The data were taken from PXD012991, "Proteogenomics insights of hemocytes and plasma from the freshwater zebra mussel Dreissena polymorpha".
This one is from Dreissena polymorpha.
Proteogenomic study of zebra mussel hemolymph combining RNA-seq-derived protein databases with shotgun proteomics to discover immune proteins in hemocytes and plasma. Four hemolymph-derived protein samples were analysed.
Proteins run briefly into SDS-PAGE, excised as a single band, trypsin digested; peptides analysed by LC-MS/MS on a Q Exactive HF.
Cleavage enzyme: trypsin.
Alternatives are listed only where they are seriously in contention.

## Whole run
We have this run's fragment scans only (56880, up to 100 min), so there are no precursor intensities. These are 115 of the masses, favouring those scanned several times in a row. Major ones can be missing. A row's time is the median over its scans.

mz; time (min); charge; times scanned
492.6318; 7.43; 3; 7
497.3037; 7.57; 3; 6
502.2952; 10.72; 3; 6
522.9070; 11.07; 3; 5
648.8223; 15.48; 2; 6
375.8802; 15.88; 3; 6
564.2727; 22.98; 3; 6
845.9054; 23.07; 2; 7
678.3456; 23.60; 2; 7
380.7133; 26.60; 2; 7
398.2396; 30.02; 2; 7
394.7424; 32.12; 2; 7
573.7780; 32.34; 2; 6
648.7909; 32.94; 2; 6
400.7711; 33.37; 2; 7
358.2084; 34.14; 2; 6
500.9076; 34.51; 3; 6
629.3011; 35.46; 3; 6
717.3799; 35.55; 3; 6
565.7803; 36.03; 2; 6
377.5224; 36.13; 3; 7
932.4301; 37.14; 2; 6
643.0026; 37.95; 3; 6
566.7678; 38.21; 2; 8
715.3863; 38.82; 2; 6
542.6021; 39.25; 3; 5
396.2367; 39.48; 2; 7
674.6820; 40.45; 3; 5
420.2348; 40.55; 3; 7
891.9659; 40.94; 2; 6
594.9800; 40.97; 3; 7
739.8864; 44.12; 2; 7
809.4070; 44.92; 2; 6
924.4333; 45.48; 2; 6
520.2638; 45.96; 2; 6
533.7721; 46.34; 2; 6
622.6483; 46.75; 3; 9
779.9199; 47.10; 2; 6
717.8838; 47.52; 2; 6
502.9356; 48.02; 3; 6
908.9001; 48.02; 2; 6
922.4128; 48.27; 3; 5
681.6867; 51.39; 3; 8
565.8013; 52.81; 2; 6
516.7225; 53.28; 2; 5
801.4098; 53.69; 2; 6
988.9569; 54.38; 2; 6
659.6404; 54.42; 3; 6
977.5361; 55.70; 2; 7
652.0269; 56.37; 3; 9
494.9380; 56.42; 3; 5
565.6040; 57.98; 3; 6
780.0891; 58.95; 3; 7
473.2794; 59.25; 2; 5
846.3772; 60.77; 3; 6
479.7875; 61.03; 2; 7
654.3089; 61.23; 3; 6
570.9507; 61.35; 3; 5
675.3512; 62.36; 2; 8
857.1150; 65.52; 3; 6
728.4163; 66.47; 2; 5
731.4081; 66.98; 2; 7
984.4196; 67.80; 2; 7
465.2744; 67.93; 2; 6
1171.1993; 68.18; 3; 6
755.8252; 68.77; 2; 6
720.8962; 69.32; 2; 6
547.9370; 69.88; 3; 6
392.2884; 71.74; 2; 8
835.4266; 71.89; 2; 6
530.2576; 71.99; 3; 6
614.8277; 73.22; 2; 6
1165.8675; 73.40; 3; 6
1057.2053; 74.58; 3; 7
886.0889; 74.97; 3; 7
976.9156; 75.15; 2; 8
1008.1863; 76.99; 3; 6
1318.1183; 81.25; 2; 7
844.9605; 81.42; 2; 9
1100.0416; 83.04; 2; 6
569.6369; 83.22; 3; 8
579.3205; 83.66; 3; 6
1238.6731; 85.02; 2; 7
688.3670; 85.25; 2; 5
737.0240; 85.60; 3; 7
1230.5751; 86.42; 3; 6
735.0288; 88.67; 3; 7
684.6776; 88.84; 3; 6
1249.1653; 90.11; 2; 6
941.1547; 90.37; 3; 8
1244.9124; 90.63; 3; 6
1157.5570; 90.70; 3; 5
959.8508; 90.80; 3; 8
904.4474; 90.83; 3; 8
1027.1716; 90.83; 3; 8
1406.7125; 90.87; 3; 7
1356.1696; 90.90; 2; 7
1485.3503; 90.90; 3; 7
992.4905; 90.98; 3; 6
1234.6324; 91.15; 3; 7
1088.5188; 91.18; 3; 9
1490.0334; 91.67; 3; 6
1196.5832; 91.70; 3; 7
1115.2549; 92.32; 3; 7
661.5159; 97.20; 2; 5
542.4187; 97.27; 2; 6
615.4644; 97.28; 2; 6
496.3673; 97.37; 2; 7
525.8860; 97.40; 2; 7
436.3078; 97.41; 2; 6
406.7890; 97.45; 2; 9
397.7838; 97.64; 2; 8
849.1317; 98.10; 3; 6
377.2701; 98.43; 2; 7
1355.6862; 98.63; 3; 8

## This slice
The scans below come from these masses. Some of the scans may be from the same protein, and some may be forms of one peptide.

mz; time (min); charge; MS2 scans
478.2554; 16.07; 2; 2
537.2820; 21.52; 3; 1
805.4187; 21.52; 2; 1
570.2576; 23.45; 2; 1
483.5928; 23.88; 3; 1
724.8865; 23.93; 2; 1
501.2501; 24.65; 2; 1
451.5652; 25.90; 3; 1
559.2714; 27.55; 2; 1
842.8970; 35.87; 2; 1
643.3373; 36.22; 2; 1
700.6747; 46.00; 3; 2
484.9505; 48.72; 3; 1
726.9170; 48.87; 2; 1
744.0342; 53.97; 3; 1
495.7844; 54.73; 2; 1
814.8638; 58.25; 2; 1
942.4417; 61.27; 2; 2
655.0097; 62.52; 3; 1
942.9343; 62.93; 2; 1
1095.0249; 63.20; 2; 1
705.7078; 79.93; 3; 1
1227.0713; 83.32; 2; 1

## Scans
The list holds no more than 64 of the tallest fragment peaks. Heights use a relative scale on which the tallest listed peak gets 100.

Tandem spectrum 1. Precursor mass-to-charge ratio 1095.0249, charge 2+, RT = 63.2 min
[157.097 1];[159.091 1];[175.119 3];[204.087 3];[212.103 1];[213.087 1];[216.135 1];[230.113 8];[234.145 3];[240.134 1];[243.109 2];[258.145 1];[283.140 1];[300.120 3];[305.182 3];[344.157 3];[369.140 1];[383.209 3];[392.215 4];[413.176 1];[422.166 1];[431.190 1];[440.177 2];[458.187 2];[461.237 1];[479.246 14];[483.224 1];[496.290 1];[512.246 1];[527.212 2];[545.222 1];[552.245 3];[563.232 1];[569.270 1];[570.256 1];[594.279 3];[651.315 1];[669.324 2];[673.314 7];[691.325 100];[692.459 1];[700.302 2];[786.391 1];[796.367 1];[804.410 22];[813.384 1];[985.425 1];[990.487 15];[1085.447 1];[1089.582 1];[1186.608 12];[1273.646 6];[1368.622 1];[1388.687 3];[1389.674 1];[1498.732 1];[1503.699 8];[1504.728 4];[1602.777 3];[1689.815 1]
Match: GVTQNSVDDSPVWIPDSSASK (very strong)
Source protein: Pleckstrin homology domain-containing family F member 2 (DPMN_015284, A0A9D4S3H6)
Peak assignments:
y2 234.145
y3 305.182
y4 392.215
y5 479.246
y6 594.279
y7 691.325
y8 804.410
y9 990.487
y11 1186.608
y12 1273.646
y13 1388.687
y14 1503.699
y15 1602.777
y16 1689.815
b2 157.097
b3 258.145
b14 1498.732
y2-18 216.135
y5-18 461.237
y7-18 673.314
y8-18 786.391
b3-18 240.134
b5-17 483.224
b6-18 569.270
b6-17 570.256
b7-17 669.324
b10-18 985.425
b13-17 1368.622
int. TQ-18 212.103
int. PD 213.087
int. TQ 230.113
int. QN 243.109
int. DSP 300.120
int. TQN 344.157
int. PVW 383.209
int. TQNS 431.190
int. PDSSA 458.187
int. PVWI 496.290
int. PDSSAS 545.222
immonium W 159.091

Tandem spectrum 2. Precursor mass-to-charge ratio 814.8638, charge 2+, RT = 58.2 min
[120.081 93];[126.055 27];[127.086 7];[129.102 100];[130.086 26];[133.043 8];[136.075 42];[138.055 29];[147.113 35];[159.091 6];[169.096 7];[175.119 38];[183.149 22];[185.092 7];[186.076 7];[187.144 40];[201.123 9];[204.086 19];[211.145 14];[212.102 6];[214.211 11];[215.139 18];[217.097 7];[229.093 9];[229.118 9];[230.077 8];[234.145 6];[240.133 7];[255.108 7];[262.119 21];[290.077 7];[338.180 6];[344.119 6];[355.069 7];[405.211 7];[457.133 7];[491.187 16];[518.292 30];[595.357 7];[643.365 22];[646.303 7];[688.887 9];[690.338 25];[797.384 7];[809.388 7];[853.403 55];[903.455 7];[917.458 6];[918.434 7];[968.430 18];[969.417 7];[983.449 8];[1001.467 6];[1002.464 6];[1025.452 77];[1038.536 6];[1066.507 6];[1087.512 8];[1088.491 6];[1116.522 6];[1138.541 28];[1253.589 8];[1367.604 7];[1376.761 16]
Match: FNNDLGDYGDITER (very strong)
Source protein: Polypeptide N-acetylgalactosaminyltransferase (DPMN_062132, A0A9D4HJW7)
Peak assignments:
y1 175.119
y3 405.211
y4 518.292
y6 690.338
y7 853.403
y8 968.430
y9 1025.452
y10 1138.541
y12 1367.604
b2 262.119
b4 491.187
int. IT-28 187.144
int. DL-28 201.123
int. IT 215.139
int. NN 229.093
int. DL 229.118
int. ND 230.077
int. NND 344.119
immonium F 120.081
immonium Y 136.075

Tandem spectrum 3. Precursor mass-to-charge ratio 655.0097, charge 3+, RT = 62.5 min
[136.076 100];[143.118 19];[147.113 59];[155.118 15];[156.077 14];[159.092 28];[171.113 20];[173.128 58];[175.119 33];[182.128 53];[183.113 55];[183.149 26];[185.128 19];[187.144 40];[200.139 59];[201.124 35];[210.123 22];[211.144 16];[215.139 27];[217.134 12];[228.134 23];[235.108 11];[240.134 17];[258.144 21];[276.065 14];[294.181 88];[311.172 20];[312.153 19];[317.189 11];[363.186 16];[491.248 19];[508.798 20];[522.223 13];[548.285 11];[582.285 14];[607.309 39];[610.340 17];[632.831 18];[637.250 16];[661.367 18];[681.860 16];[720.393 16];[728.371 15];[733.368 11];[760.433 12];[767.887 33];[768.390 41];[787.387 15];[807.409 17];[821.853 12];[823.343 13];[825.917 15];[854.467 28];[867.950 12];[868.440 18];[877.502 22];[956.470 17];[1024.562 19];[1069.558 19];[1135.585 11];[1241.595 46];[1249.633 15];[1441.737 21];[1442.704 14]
Match: QVTVGDINTARPGMLDFK selected as M+1 (strong)
Source protein: ACB domain-containing protein (DPMN_064346, A0A9D4CDN6)
Peak assignments:
y1 147.113
y2 294.181
y7 807.409
y10 1135.585
y11 1249.633
y12^2 681.860
y14^2 767.887
y16^2 867.950
b2 228.134
b2-18 210.123
b3-18 311.172
b3-17 312.153
b6-18 582.285
b16-18^2 825.917
a2 200.139
int. TVG-18 240.134
int. TVG 258.144
y14^2 iso1 768.390

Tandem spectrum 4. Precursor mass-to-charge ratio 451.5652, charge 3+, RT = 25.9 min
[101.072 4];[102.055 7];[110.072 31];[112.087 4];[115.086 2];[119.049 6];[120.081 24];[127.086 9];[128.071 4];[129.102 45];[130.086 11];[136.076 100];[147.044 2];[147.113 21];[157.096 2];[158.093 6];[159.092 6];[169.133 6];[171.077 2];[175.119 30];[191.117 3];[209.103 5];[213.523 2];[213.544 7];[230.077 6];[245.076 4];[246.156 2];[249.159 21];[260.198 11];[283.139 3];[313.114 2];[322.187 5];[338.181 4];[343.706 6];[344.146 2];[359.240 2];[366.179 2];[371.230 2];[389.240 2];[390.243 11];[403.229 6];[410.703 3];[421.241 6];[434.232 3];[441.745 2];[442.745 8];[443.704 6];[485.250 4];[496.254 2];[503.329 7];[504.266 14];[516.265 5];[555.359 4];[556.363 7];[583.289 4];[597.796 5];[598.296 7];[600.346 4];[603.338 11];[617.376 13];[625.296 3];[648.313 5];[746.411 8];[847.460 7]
Match: YLDNTENISKR (very strong)
Source protein: Ion transport domain-containing protein (DPMN_086647, A0A9D4KRK1)
Peak assignments:
y1 175.119
y3 390.243
y4 503.329
y5 617.376
y6 746.411
y7 847.460
y1-17 158.093
y5-17 600.346
a2 249.159
immonium E 102.055
immonium R-17 112.087
immonium Y 136.076

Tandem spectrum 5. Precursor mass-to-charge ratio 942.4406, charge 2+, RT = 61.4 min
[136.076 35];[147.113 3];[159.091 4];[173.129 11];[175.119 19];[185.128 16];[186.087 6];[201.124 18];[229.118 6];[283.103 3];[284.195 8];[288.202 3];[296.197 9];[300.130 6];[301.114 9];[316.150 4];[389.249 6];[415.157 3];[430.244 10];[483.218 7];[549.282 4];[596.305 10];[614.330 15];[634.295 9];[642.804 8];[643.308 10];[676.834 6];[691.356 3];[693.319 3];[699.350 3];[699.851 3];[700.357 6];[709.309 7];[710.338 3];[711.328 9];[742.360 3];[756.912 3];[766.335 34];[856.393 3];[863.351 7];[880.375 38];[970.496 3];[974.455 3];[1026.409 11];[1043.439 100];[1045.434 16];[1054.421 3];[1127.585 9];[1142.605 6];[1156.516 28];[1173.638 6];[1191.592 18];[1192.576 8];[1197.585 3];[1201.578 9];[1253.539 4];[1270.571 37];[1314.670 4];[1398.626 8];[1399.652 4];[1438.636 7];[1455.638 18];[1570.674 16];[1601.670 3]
Match: LSLDGQNIYNGC[Carbamidomethyl]C[Carbamidomethyl]TLR (very strong)
Source protein: RRM domain-containing protein (DPMN_081978, A0A9D4BIB9)
Peak assignments:
y1 175.119
y2 288.202
y3 389.249
y4 549.282
y5 709.309
y6 766.335
y7 880.375
y8 1043.439
y9 1156.516
y10 1270.571
y11 1398.626
y12 1455.638
y13 1570.674
b2 201.124
y7-17 863.351
y8-17 1026.409
y10-17 1253.539
y12-17 1438.636
b3-18 296.197
b6-18 596.305
b7-17 711.328
a2 173.129
int. GQ 186.087
int. LD 229.118
int. GQN 300.130
int. DGQ 301.114
int. SLD 316.150
int. DGQN 415.157
immonium Y 136.076

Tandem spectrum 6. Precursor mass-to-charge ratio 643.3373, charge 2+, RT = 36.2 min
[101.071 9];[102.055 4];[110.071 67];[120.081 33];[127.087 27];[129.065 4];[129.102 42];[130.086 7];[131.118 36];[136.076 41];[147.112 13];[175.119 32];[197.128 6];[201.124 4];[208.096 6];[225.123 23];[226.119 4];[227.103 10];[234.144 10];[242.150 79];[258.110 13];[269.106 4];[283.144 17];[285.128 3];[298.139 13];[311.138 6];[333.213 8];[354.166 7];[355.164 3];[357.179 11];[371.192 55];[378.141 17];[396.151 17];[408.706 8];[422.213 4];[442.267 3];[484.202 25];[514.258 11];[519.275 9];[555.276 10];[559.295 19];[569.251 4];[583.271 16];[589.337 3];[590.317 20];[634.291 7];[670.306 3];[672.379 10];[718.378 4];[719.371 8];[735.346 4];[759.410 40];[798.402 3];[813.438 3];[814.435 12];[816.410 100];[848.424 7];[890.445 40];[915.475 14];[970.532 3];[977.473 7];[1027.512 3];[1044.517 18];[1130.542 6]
Match: LQEVPEAGEVSK (very strong)
Source protein: Snurportin-1 (DPMN_113051, A0A9D4KHK3)
Peak assignments:
y1 147.112
y2 234.144
y3 333.213
y5 519.275
y6 590.317
y8 816.410
y8^2 408.706
y9 915.475
y10 1044.517
b2 242.150
b3 371.192
y1-18 129.102
y1-17 130.086
y8-18 798.402
y10-17^2 514.258
b2-17 225.123
b3-17 354.166
int. EAG 258.110
int. PEA 298.139
int. PEAGE 484.202
int. PEAGEV 583.271
immonium Q 101.071
immonium E 102.055

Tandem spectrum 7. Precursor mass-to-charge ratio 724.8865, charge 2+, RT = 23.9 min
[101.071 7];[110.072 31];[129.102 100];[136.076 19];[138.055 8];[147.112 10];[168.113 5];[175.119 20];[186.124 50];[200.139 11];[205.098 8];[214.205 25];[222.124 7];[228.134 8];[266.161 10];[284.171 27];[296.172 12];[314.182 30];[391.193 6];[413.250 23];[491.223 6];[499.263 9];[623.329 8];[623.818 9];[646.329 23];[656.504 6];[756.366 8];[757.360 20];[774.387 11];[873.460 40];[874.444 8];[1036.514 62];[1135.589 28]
Match: GKQVYVQFSQHK (very strong)
Source protein: RRM domain-containing protein (DPMN_081978, A0A9D4BIB9)
Peak assignments:
y1 147.112
y2 284.171
y4 499.263
y5 646.329
y6 774.387
y7 873.460
y8 1036.514
y9 1135.589
b2 186.124
b3 314.182
b4 413.250
y1-18 129.102
y2-18 266.161
y6-17 757.360
y10-17^2 623.818
b2-18 168.113
b3-18 296.172
int. QV-28 200.139
int. QV 228.134
int. QFSQ 491.223
immonium Q 101.071
immonium H 110.072
immonium Y 136.076

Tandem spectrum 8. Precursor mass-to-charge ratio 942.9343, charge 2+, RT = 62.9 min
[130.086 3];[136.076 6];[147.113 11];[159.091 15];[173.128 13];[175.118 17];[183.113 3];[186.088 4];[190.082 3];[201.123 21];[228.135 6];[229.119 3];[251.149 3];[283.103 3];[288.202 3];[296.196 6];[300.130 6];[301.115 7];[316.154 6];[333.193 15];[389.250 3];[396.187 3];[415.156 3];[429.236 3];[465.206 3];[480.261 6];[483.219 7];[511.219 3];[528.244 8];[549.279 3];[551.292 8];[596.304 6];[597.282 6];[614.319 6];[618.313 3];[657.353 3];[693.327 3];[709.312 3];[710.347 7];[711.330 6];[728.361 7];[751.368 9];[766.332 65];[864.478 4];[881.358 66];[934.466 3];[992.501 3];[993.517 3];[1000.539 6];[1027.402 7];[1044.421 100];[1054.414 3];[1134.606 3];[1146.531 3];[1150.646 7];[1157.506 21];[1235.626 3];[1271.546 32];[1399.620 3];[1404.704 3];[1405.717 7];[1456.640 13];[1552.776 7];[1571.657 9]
Against scan 5, the neutral mass is about 0.99 Da heavier. The peaks in common include scan 5's b2, y1, y2, y3, y4, y5 and y6. Shifted by that mass: scan 5's y7 to 881.358, y8 to 1044.421, y9 to 1157.506, y10 to 1271.546, y12 to 1456.640.
Match: LSLDGQNIYN[Deamidated]GC[Carbamidomethyl]C[Carbamidomethyl]TLR (very strong)
Source protein: RRM domain-containing protein (DPMN_081978, A0A9D4BIB9)
Peak assignments:
y1 175.118
y2 288.202
y3 389.250
y4 549.279
y5 709.312
y6 766.332
y7 881.358
y8 1044.421
y9 1157.506
y10 1271.546
y12 1456.640
y13 1571.657
b2 201.123
b4 429.236
b6 614.319
b7 728.361
y8-17 1027.402
b2-18 183.113
b3-18 296.196
b6-18 596.304
b6-17 597.282
b7-18 710.347
b7-17 711.330
a2 173.128
int. GQ 186.088
int. NI 228.135
int. LD 229.119
int. GQN 300.130
int. DGQ 301.115
int. DGQN 415.156
immonium Y 136.076

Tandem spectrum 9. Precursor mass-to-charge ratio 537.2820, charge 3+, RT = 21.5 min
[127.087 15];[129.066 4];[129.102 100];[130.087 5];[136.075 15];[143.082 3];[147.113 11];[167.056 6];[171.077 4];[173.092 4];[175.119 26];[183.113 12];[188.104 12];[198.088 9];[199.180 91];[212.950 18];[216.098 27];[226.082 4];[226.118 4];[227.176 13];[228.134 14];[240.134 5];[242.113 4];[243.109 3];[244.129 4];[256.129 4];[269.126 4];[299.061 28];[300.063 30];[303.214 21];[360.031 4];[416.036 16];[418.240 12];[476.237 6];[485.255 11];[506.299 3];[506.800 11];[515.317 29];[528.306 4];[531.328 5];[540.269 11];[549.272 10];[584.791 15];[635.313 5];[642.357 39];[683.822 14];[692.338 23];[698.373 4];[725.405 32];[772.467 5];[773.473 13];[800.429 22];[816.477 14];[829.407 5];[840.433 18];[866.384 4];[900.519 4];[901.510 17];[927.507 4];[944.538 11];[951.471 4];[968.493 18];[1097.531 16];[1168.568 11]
Match: LINTAEQDGHIDRK (very strong)
Source protein: Thiaminase-2/PQQC domain-containing protein (DPMN_120803, A0A9D4GP05)
Peak assignments:
y1 147.113
y2 303.214
y3 418.240
y4 531.328
y6 725.405
y7 840.433
y8 968.493
y9 1097.531
y9^2 549.272
y10 1168.568
y10^2 584.791
y11^2 635.313
y12^2 692.338
b2 227.176
y1-18 129.102
y1-17 130.087
y8-17 951.471
y8-17^2 476.237
y12-17^2 683.822
a2 199.180
int. TA 173.092
int. NT-28 188.104
int. NT-18 198.088
int. NT 216.098
int. IN 228.134

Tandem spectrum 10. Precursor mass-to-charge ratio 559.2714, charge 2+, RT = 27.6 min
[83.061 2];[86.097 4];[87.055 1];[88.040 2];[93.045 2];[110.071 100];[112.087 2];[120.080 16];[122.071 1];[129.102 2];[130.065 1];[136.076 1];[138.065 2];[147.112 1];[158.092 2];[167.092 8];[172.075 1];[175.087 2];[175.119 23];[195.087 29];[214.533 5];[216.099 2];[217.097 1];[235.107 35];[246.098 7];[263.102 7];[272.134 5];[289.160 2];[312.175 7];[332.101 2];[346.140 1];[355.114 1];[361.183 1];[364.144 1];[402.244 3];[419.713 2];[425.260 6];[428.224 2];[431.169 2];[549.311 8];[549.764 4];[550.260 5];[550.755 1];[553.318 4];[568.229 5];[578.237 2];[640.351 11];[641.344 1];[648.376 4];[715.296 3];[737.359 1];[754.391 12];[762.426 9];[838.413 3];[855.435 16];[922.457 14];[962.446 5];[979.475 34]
Match: DFTNSQLHR (very strong)
Source protein: RRM domain-containing protein (DPMN_081978, A0A9D4BIB9)
Peak assignments:
y1 175.119
y2 312.175
y3 425.260
y4 553.318
y5 640.351
y6 754.391
y7 855.435
y7^2 428.224
b2 263.102
b3 364.144
y1-17 158.092
y6-17 737.359
y7-17 838.413
y7-17^2 419.713
b3-18 346.140
a1 88.040
a2 235.107
precursor-18^2 550.260
precursor-17^2 550.755
int. TN 216.099
immonium L/I 86.097
immonium N 87.055
immonium H 110.071
immonium R-17 112.087
immonium F 120.080

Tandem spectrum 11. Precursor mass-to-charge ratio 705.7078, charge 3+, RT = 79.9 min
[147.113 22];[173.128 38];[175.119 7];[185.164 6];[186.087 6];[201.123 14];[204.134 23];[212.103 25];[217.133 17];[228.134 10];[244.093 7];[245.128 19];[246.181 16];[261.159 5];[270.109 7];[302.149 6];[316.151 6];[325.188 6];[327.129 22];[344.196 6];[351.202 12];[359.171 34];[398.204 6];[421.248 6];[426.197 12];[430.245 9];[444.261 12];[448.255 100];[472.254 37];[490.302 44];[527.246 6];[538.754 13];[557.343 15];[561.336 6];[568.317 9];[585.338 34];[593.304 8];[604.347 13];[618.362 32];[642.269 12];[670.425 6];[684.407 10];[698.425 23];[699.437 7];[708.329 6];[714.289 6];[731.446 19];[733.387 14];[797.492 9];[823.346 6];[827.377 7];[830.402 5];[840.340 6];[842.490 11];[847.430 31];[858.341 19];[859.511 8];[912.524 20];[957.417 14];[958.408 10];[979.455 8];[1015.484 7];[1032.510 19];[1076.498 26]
Match: SLPNDVTDSEVVQLGIPFGK (strong)
Source protein: RRM domain-containing protein (DPMN_081978, A0A9D4BIB9)
Peak assignments:
y1 147.113
y2 204.134
y3 351.202
y4 448.255
y5 561.336
y6 618.362
y7 731.446
y8 859.511
b2 201.123
b5 527.246
y4-18 430.245
a2 173.128
int. PFG 302.149
int. DVT 316.151
int. LPN 325.188
int. PND 327.129
int. PNDV 426.197
int. PNDVTD 642.269

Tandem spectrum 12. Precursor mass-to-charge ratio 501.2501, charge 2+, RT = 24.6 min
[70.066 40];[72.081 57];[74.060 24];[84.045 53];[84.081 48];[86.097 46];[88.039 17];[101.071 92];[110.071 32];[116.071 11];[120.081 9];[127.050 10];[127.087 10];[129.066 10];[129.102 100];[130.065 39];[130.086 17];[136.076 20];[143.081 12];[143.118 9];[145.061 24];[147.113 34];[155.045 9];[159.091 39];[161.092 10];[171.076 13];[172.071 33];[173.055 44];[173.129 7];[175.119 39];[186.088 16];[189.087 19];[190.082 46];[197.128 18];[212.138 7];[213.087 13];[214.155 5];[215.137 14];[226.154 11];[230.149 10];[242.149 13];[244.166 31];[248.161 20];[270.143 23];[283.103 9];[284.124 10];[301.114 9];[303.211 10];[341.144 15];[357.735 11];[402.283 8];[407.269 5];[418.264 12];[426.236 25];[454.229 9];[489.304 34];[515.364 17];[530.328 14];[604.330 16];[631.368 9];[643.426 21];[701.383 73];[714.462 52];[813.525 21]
Match: DGQPDAGLTK (very strong)
Source protein: RRM domain-containing protein (DPMN_081978, A0A9D4BIB9)
Peak assignments:
y1 147.113
y2 248.161
y4 418.264
y5 489.304
y6 604.330
y7 701.383
b2 173.055
b3 301.114
y1-18 129.102
y1-17 130.086
y2-18 230.149
b2-18 155.045
b3-18 283.103
a1 88.039
a2 145.061
int. AGL 242.149
int. PDA 284.124
int. QPD 341.144
int. PDAGL 454.229
immonium P 70.066
immonium T 74.060
immonium Q-17 84.045
immonium K-17 84.081
immonium L/I 86.097
immonium Q 101.071

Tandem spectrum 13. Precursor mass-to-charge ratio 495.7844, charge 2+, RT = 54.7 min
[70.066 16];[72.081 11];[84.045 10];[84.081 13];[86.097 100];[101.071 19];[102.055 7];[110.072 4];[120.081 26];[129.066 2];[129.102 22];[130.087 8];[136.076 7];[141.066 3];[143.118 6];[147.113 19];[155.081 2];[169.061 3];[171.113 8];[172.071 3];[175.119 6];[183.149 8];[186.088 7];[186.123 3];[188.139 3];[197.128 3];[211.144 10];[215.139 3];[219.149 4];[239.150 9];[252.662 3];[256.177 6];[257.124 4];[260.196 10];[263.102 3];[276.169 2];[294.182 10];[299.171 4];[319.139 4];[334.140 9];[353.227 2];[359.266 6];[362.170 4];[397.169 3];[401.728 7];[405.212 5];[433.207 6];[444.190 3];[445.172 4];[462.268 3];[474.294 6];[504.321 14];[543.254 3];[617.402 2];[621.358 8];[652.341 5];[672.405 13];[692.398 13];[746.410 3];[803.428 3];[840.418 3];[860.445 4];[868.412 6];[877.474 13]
Match: LGQAFDVIK (very strong)
Source protein: Ion transport domain-containing protein (DPMN_086647, A0A9D4KRK1)
Peak assignments:
y1 147.113
y2 260.196
y3 359.266
y4 474.294
y5 621.358
y6 692.398
y8 877.474
b2 171.113
b3 299.171
y1-18 129.102
y1-17 130.087
y7-17 803.428
y7-18^2 401.728
y8-17 860.445
a2 143.118
int. GQ 186.088
int. GQA 257.124
int. FD 263.102
int. AFD 334.140
int. FDV 362.170
int. AFDV 433.207
immonium V 72.081
immonium Q-17 84.045
immonium K-17 84.081
immonium L/I 86.097
immonium Q 101.071
immonium F 120.081

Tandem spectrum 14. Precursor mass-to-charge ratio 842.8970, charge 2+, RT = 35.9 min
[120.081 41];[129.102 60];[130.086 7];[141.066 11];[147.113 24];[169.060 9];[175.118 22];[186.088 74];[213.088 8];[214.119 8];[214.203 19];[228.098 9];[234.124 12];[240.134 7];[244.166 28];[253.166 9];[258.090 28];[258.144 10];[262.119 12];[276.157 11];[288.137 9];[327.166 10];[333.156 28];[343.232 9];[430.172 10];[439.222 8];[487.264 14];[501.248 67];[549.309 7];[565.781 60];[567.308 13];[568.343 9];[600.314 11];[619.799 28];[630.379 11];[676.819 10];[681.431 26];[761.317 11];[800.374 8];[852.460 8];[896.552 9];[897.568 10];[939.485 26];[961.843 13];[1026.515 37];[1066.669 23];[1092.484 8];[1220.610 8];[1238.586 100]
Match: ANFNPDSSGVEKYEK (very strong)
Source protein: Thiaminase-2/PQQC domain-containing protein (DPMN_120803, A0A9D4GP05)
Peak assignments:
y1 147.113
y2 276.157
y3 439.222
y4 567.308
y7 852.460
y8 939.485
y9 1026.515
y11 1238.586
y11^2 619.799
y12^2 676.819
b2 186.088
b3 333.156
y1-18 129.102
y1-17 130.086
y2-18 258.144
y4-18 549.309
b2-17 169.060
b4-17 430.172
b14-17^2 761.317
int. PD 213.088
int. NF-28 234.124
int. NF 262.119
immonium F 120.081

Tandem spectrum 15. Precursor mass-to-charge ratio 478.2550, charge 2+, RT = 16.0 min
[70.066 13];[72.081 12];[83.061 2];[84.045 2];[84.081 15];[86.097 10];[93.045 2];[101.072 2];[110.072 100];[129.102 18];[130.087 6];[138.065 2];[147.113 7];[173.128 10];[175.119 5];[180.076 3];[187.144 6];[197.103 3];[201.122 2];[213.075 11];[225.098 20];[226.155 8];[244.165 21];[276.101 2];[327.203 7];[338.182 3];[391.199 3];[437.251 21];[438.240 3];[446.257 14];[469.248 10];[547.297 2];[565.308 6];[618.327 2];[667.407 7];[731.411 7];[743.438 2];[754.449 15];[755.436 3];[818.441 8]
Match: HSLVQM[Oxidation]PK (very strong)
Source protein: RRM domain-containing protein (DPMN_081978, A0A9D4BIB9)
Peak assignments:
y1 147.113
y2 244.165
y3 391.199
y5 618.327
y6 731.411
y7 818.441
b2 225.098
b3 338.182
b4 437.251
b5 565.308
y1-18 129.102
y1-17 130.087
y2-18 226.155
y3-64 327.203
y7-64 754.449
b5-18 547.297
a2 197.103
precursor-64^2 446.257
precursor-18^2 469.248
int. SL-28 173.128
int. SL 201.122
int. QM[Oxidation] 276.101
immonium P 70.066
immonium V 72.081
immonium Q-17 84.045
immonium K-17 84.081
immonium L/I 86.097
immonium Q 101.072
immonium H 110.072

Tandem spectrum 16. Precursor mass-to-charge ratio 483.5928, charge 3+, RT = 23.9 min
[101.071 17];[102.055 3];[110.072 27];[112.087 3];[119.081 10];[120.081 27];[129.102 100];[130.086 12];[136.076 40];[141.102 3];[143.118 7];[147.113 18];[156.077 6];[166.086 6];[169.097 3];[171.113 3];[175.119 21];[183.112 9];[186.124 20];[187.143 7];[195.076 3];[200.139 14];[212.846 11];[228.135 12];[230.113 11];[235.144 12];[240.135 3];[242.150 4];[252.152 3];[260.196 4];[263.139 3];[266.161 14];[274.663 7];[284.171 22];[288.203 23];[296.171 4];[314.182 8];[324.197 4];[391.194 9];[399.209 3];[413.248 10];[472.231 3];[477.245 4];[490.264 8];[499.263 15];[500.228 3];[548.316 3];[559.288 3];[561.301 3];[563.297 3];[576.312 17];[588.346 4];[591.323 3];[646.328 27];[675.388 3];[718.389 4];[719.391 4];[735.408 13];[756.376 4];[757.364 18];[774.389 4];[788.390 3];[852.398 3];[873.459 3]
The same neutral mass as scan 7, in a different charge state and at about the same time. The peaks in common include scan 7's b3, b4, y1, y2, y4, y5, y6 and y7.
Match: GKQVYVQFSQHK (very strong)
Source protein: RRM domain-containing protein (DPMN_081978, A0A9D4BIB9)
Peak assignments:
y1 147.113
y2 284.171
y4 499.263
y5 646.328
y6 774.389
y7 873.459
b2 186.124
b3 314.182
b4 413.248
b5 576.312
b6 675.388
y1-18 129.102
y1-17 130.086
y2-18 266.161
y6-18 756.376
y6-17 757.364
b2-17 169.097
b3-18 296.171
b5-17 559.288
a5 548.316
int. QV-28 200.139
int. QV 228.135
int. VY-28 235.144
int. VY 263.139
int. QVY 391.194
int. QVYV 490.264
int. FSQH 500.228
immonium Q 101.071
immonium H 110.072
immonium F 120.081
immonium Y 136.076

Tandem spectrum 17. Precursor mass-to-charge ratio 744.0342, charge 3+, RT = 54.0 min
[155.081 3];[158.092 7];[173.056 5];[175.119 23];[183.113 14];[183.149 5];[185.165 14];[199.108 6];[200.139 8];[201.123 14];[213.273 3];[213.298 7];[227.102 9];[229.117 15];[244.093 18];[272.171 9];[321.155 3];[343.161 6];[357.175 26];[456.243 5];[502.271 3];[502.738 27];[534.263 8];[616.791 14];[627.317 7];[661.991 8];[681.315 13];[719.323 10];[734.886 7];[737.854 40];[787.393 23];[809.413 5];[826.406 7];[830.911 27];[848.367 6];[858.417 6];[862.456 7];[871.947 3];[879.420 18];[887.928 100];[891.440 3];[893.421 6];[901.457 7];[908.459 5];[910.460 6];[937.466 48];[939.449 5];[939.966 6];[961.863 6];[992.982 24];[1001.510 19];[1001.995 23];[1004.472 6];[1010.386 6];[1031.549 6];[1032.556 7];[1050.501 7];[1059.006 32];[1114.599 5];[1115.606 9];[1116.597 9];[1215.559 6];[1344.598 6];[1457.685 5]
Match: IDQVNSVLELDREGQQC[Carbamidomethyl]AR (very strong)
Source protein: COP9 signalosome complex subunit 2 (DPMN_048227, A0A9D4I2N8)
Peak assignments:
y1 175.119
y6 719.323
y7 848.367
y8 1004.472
y8^2 502.738
y10^2 616.791
y11^2 681.315
y12^2 737.854
y13^2 787.393
y14^2 830.911
y15^2 887.928
y16^2 937.466
y17^2 1001.510
y18^2 1059.006
b2 229.117
b3 357.175
b4 456.243
b17^2 992.982
y1-17 158.092
y10-17 1215.559
y11-17 1344.598
y12-17 1457.685
y15-17^2 879.420
y18-17^2 1050.501
a2 201.123
int. DQ 244.093
int. DQV 343.161

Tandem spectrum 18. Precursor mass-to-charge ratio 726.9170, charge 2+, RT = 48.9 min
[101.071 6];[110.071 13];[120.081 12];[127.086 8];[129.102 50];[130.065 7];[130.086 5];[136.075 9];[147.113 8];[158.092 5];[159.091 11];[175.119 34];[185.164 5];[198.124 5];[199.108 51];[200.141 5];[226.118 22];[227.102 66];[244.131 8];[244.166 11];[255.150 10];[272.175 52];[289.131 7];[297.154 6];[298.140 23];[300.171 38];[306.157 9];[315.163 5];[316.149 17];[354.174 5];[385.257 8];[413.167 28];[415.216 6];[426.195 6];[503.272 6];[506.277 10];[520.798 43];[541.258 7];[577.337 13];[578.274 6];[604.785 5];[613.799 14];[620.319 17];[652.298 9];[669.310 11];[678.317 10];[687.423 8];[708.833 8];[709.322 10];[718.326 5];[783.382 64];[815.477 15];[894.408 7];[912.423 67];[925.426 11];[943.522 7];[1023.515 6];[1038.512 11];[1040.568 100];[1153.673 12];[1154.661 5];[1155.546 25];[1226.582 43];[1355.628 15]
Match: WLLPQQSSKPLR (very strong)
Source protein: Pleckstrin homology domain-containing family F member 2 (DPMN_015284, A0A9D4S3H6)
Peak assignments:
y1 175.119
y3 385.257
y6 687.423
y7 815.477
y8 943.522
y9^2 520.798
y10 1153.673
y10^2 577.337
b2 300.171
y1-17 158.092
a2 272.175
immonium Q 101.071
immonium W 159.091

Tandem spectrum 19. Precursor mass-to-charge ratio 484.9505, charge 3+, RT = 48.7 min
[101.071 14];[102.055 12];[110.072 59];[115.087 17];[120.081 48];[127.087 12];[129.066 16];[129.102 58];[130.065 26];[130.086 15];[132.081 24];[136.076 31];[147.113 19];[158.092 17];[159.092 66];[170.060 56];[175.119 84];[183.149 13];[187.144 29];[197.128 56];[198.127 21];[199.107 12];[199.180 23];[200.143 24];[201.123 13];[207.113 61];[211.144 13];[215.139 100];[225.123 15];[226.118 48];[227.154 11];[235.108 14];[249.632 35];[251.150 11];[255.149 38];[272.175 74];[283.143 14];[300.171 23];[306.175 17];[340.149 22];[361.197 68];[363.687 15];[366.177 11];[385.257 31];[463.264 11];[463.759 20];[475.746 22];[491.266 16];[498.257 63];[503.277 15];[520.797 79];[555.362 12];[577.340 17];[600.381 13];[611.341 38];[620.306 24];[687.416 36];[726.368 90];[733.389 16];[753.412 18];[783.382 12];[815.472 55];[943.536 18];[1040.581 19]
The same neutral mass as scan 18, in a different charge state and at about the same time. Recurring here: scan 18's b2, y1, y3, y6, y7, y8, y9^2 and y10^2.
Match: WLLPQQSSKPLR (very strong)
Source protein: Pleckstrin homology domain-containing family F member 2 (DPMN_015284, A0A9D4S3H6)
Peak assignments:
y1 175.119
y3 385.257
y5 600.381
y6 687.416
y7 815.472
y8 943.536
y9 1040.581
y9^2 520.797
y10^2 577.340
b2 300.171
y1-17 158.092
y8-18^2 463.264
y8-17^2 463.759
a2 272.175
immonium Q 101.071
immonium W 159.092

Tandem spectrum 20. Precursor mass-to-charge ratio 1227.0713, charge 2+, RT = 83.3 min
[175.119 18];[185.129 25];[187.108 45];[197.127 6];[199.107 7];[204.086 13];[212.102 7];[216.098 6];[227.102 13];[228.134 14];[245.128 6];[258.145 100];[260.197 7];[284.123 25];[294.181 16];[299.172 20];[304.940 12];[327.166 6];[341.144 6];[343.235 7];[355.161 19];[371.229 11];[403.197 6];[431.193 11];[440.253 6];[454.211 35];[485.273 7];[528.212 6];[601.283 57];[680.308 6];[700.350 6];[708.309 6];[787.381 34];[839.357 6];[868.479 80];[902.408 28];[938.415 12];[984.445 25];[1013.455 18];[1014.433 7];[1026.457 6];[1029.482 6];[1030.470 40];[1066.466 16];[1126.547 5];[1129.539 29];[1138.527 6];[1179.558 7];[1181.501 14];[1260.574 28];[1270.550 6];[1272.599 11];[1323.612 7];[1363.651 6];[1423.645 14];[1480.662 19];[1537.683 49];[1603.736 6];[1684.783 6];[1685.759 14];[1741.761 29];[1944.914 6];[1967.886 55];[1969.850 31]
Match: SVALNPEGFGGYMVQDSVFC[Carbamidomethyl]FK selected as M+1 (very strong)
Source protein: Thiaminase-2/PQQC domain-containing protein (DPMN_120803, A0A9D4GP05)
Peak assignments:
y2 294.181
y3 454.211
y4 601.283
y5 700.350
y6 787.381
y7 902.408
y8 1030.470
y9 1129.539
y10 1260.574
y11 1423.645
y12 1480.662
y13 1537.683
y15 1741.761
y17 1967.886
y17^2 984.445
b2 187.108
b3 258.145
b4 371.229
b5 485.273
b13 1323.612
y8-17 1013.455
a4 343.235
int. AL 185.129
int. PE-28 199.107
int. NP 212.102
int. PE 227.102
int. LN 228.134
int. PEG 284.123
int. ALN 299.172
int. NPE 341.144
int. PEGF 431.193

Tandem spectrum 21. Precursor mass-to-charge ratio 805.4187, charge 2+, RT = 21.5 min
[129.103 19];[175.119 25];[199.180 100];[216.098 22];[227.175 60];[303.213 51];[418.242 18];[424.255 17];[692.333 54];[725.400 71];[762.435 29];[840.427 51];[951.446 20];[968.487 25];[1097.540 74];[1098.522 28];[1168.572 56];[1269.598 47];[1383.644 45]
Same neutral mass as scan 9, in a different charge state and at about the same time. Recurring here: scan 9's y2, y3, y6, y7, y8, y9, y10 and y12^2.
Match: LINTAEQDGHIDRK (very strong)
Source protein: Thiaminase-2/PQQC domain-containing protein (DPMN_120803, A0A9D4GP05)
Peak assignments:
y2 303.213
y3 418.242
y6 725.400
y7 840.427
y8 968.487
y9 1097.540
y10 1168.572
y11 1269.598
y12 1383.644
y12^2 692.333
b2 227.175
y1-18 129.103
y8-17 951.446
b4-18 424.255
a2 199.180
int. NT 216.098

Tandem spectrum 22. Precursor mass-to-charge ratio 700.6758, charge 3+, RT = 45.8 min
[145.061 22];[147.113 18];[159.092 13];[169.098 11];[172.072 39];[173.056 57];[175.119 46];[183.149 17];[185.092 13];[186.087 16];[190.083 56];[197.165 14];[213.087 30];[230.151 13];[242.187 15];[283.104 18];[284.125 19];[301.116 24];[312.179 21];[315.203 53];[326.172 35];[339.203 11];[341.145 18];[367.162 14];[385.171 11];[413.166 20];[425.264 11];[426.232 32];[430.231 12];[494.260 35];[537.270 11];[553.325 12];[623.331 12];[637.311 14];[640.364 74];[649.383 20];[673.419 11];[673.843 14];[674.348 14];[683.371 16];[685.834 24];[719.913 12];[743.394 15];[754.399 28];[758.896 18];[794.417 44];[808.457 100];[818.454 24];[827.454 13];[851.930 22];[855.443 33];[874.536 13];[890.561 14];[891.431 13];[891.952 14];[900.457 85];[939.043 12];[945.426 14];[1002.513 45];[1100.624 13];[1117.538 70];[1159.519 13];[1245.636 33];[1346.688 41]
Relative to scan 10, this peptide measures about 982.48 Da heavier. Shared peaks include that scan's y1, y2, y3, y4, y6 and y7.
Match: DGQPDAGLTKDFTNSQLHR (very strong)
Source protein: RRM domain-containing protein (DPMN_081978, A0A9D4BIB9)
Peak assignments:
y1 175.119
y2 312.179
y3 425.264
y4 553.325
y6 754.399
y7 855.443
y8 1002.513
y9 1117.538
y10 1245.636
y11 1346.688
y11^2 673.843
y13^2 758.896
y14^2 794.417
y15^2 851.930
y16^2 900.457
b2 173.056
b3 301.116
y16-17^2 891.952
b3-18 283.104
a2 145.061
int. PD-28 185.092
int. GQ 186.087
int. PD 213.087
int. TK 230.151
int. PDA 284.125
int. QPD 341.145
y11^2 iso1 674.348

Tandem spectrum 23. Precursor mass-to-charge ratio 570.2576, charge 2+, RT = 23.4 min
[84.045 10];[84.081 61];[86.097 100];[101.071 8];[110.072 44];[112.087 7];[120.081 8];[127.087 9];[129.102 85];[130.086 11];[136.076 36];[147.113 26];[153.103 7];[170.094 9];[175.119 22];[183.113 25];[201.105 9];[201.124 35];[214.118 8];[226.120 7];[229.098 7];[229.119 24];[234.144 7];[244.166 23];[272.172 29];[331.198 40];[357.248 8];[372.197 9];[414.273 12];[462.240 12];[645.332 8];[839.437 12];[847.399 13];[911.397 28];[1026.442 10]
Match: LDSTNM[Oxidation]MPSK (strong)
Source protein: RRM domain-containing protein (DPMN_081978, A0A9D4BIB9)
Peak assignments:
y1 147.113
y2 234.144
y3 331.198
y4 462.240
y8 911.397
b2 229.119
y1-18 129.102
y1-17 130.086
y8-64 847.399
a2 201.124
immonium K-17 84.081
immonium L/I 86.097

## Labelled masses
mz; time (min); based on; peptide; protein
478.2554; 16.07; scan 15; HSLVQM[Oxidation]PK; RRM domain-containing protein (A0A9D4BIB9)
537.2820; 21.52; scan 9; LINTAEQDGHIDRK; Thiaminase-2/PQQC domain-containing protein (A0A9D4GP05)
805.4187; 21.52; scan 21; LINTAEQDGHIDRK; Thiaminase-2/PQQC domain-containing protein (A0A9D4GP05)
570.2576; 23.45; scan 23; LDSTNM[Oxidation]MPSK; RRM domain-containing protein (A0A9D4BIB9)
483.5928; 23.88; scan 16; GKQVYVQFSQHK; RRM domain-containing protein (A0A9D4BIB9)
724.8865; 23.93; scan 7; GKQVYVQFSQHK; RRM domain-containing protein (A0A9D4BIB9)
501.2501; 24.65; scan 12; DGQPDAGLTK; RRM domain-containing protein (A0A9D4BIB9)
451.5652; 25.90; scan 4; YLDNTENISKR; Ion transport domain-containing protein (A0A9D4KRK1)
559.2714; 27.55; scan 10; DFTNSQLHR; RRM domain-containing protein (A0A9D4BIB9)
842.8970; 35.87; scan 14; ANFNPDSSGVEKYEK; Thiaminase-2/PQQC domain-containing protein (A0A9D4GP05)
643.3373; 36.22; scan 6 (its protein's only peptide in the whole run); LQEVPEAGEVSK; Snurportin-1 (A0A9D4KHK3) (rests on one peptide)
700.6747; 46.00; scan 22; DGQPDAGLTKDFTNSQLHR; RRM domain-containing protein (A0A9D4BIB9)
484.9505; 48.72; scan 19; WLLPQQSSKPLR; Pleckstrin homology domain-containing family F member 2 (A0A9D4S3H6)
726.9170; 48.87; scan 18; WLLPQQSSKPLR; Pleckstrin homology domain-containing family F member 2 (A0A9D4S3H6)
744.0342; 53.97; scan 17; IDQVNSVLELDREGQQC[Carbamidomethyl]AR; COP9 signalosome complex subunit 2 (A0A9D4I2N8)
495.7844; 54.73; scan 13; LGQAFDVIK; Ion transport domain-containing protein (A0A9D4KRK1)
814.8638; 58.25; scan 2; FNNDLGDYGDITER; Polypeptide N-acetylgalactosaminyltransferase (A0A9D4HJW7)
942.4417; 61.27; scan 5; LSLDGQNIYNGC[Carbamidomethyl]C[Carbamidomethyl]TLR; RRM domain-containing protein (A0A9D4BIB9)
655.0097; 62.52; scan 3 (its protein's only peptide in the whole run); QVTVGDINTARPGMLDFK selected as M+1; ACB domain-containing protein (A0A9D4CDN6) (rests on one peptide)
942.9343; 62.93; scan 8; LSLDGQNIYN[Deamidated]GC[Carbamidomethyl]C[Carbamidomethyl]TLR; RRM domain-containing protein (A0A9D4BIB9)
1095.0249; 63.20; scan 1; GVTQNSVDDSPVWIPDSSASK; Pleckstrin homology domain-containing family F member 2 (A0A9D4S3H6)
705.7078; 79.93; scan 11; SLPNDVTDSEVVQLGIPFGK; RRM domain-containing protein (A0A9D4BIB9)
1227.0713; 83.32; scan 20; SVALNPEGFGGYMVQDSVFC[Carbamidomethyl]FK selected as M+1; Thiaminase-2/PQQC domain-containing protein (A0A9D4GP05)

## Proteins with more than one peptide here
- Scans 1, 18 and 19: 2 peptides of Pleckstrin homology domain-containing family F member 2 (DPMN_015284, A0A9D4S3H6). These scans cover residues 94-114 and 148-159 of its 183 residues.
- Scans 4 and 13: 2 peptides of Ion transport domain-containing protein (DPMN_086647, A0A9D4KRK1). These scans cover residues 86-96 and 393-401 of its 885 residues.
- Scans 5, 7, 8, 10, 11, 12, 15, 16, 22 and 23: 8 peptides of RRM domain-containing protein (DPMN_081978, A0A9D4BIB9). These scans cover residues 110-119, 125-144, 183-194, 289-304 and 528-554 of its 647 residues.
- Scans 9, 14, 20 and 21: 3 peptides of Thiaminase-2/PQQC domain-containing protein (DPMN_120803, A0A9D4GP05). These scans cover residues 61-82 and 188-216 of its 239 residues.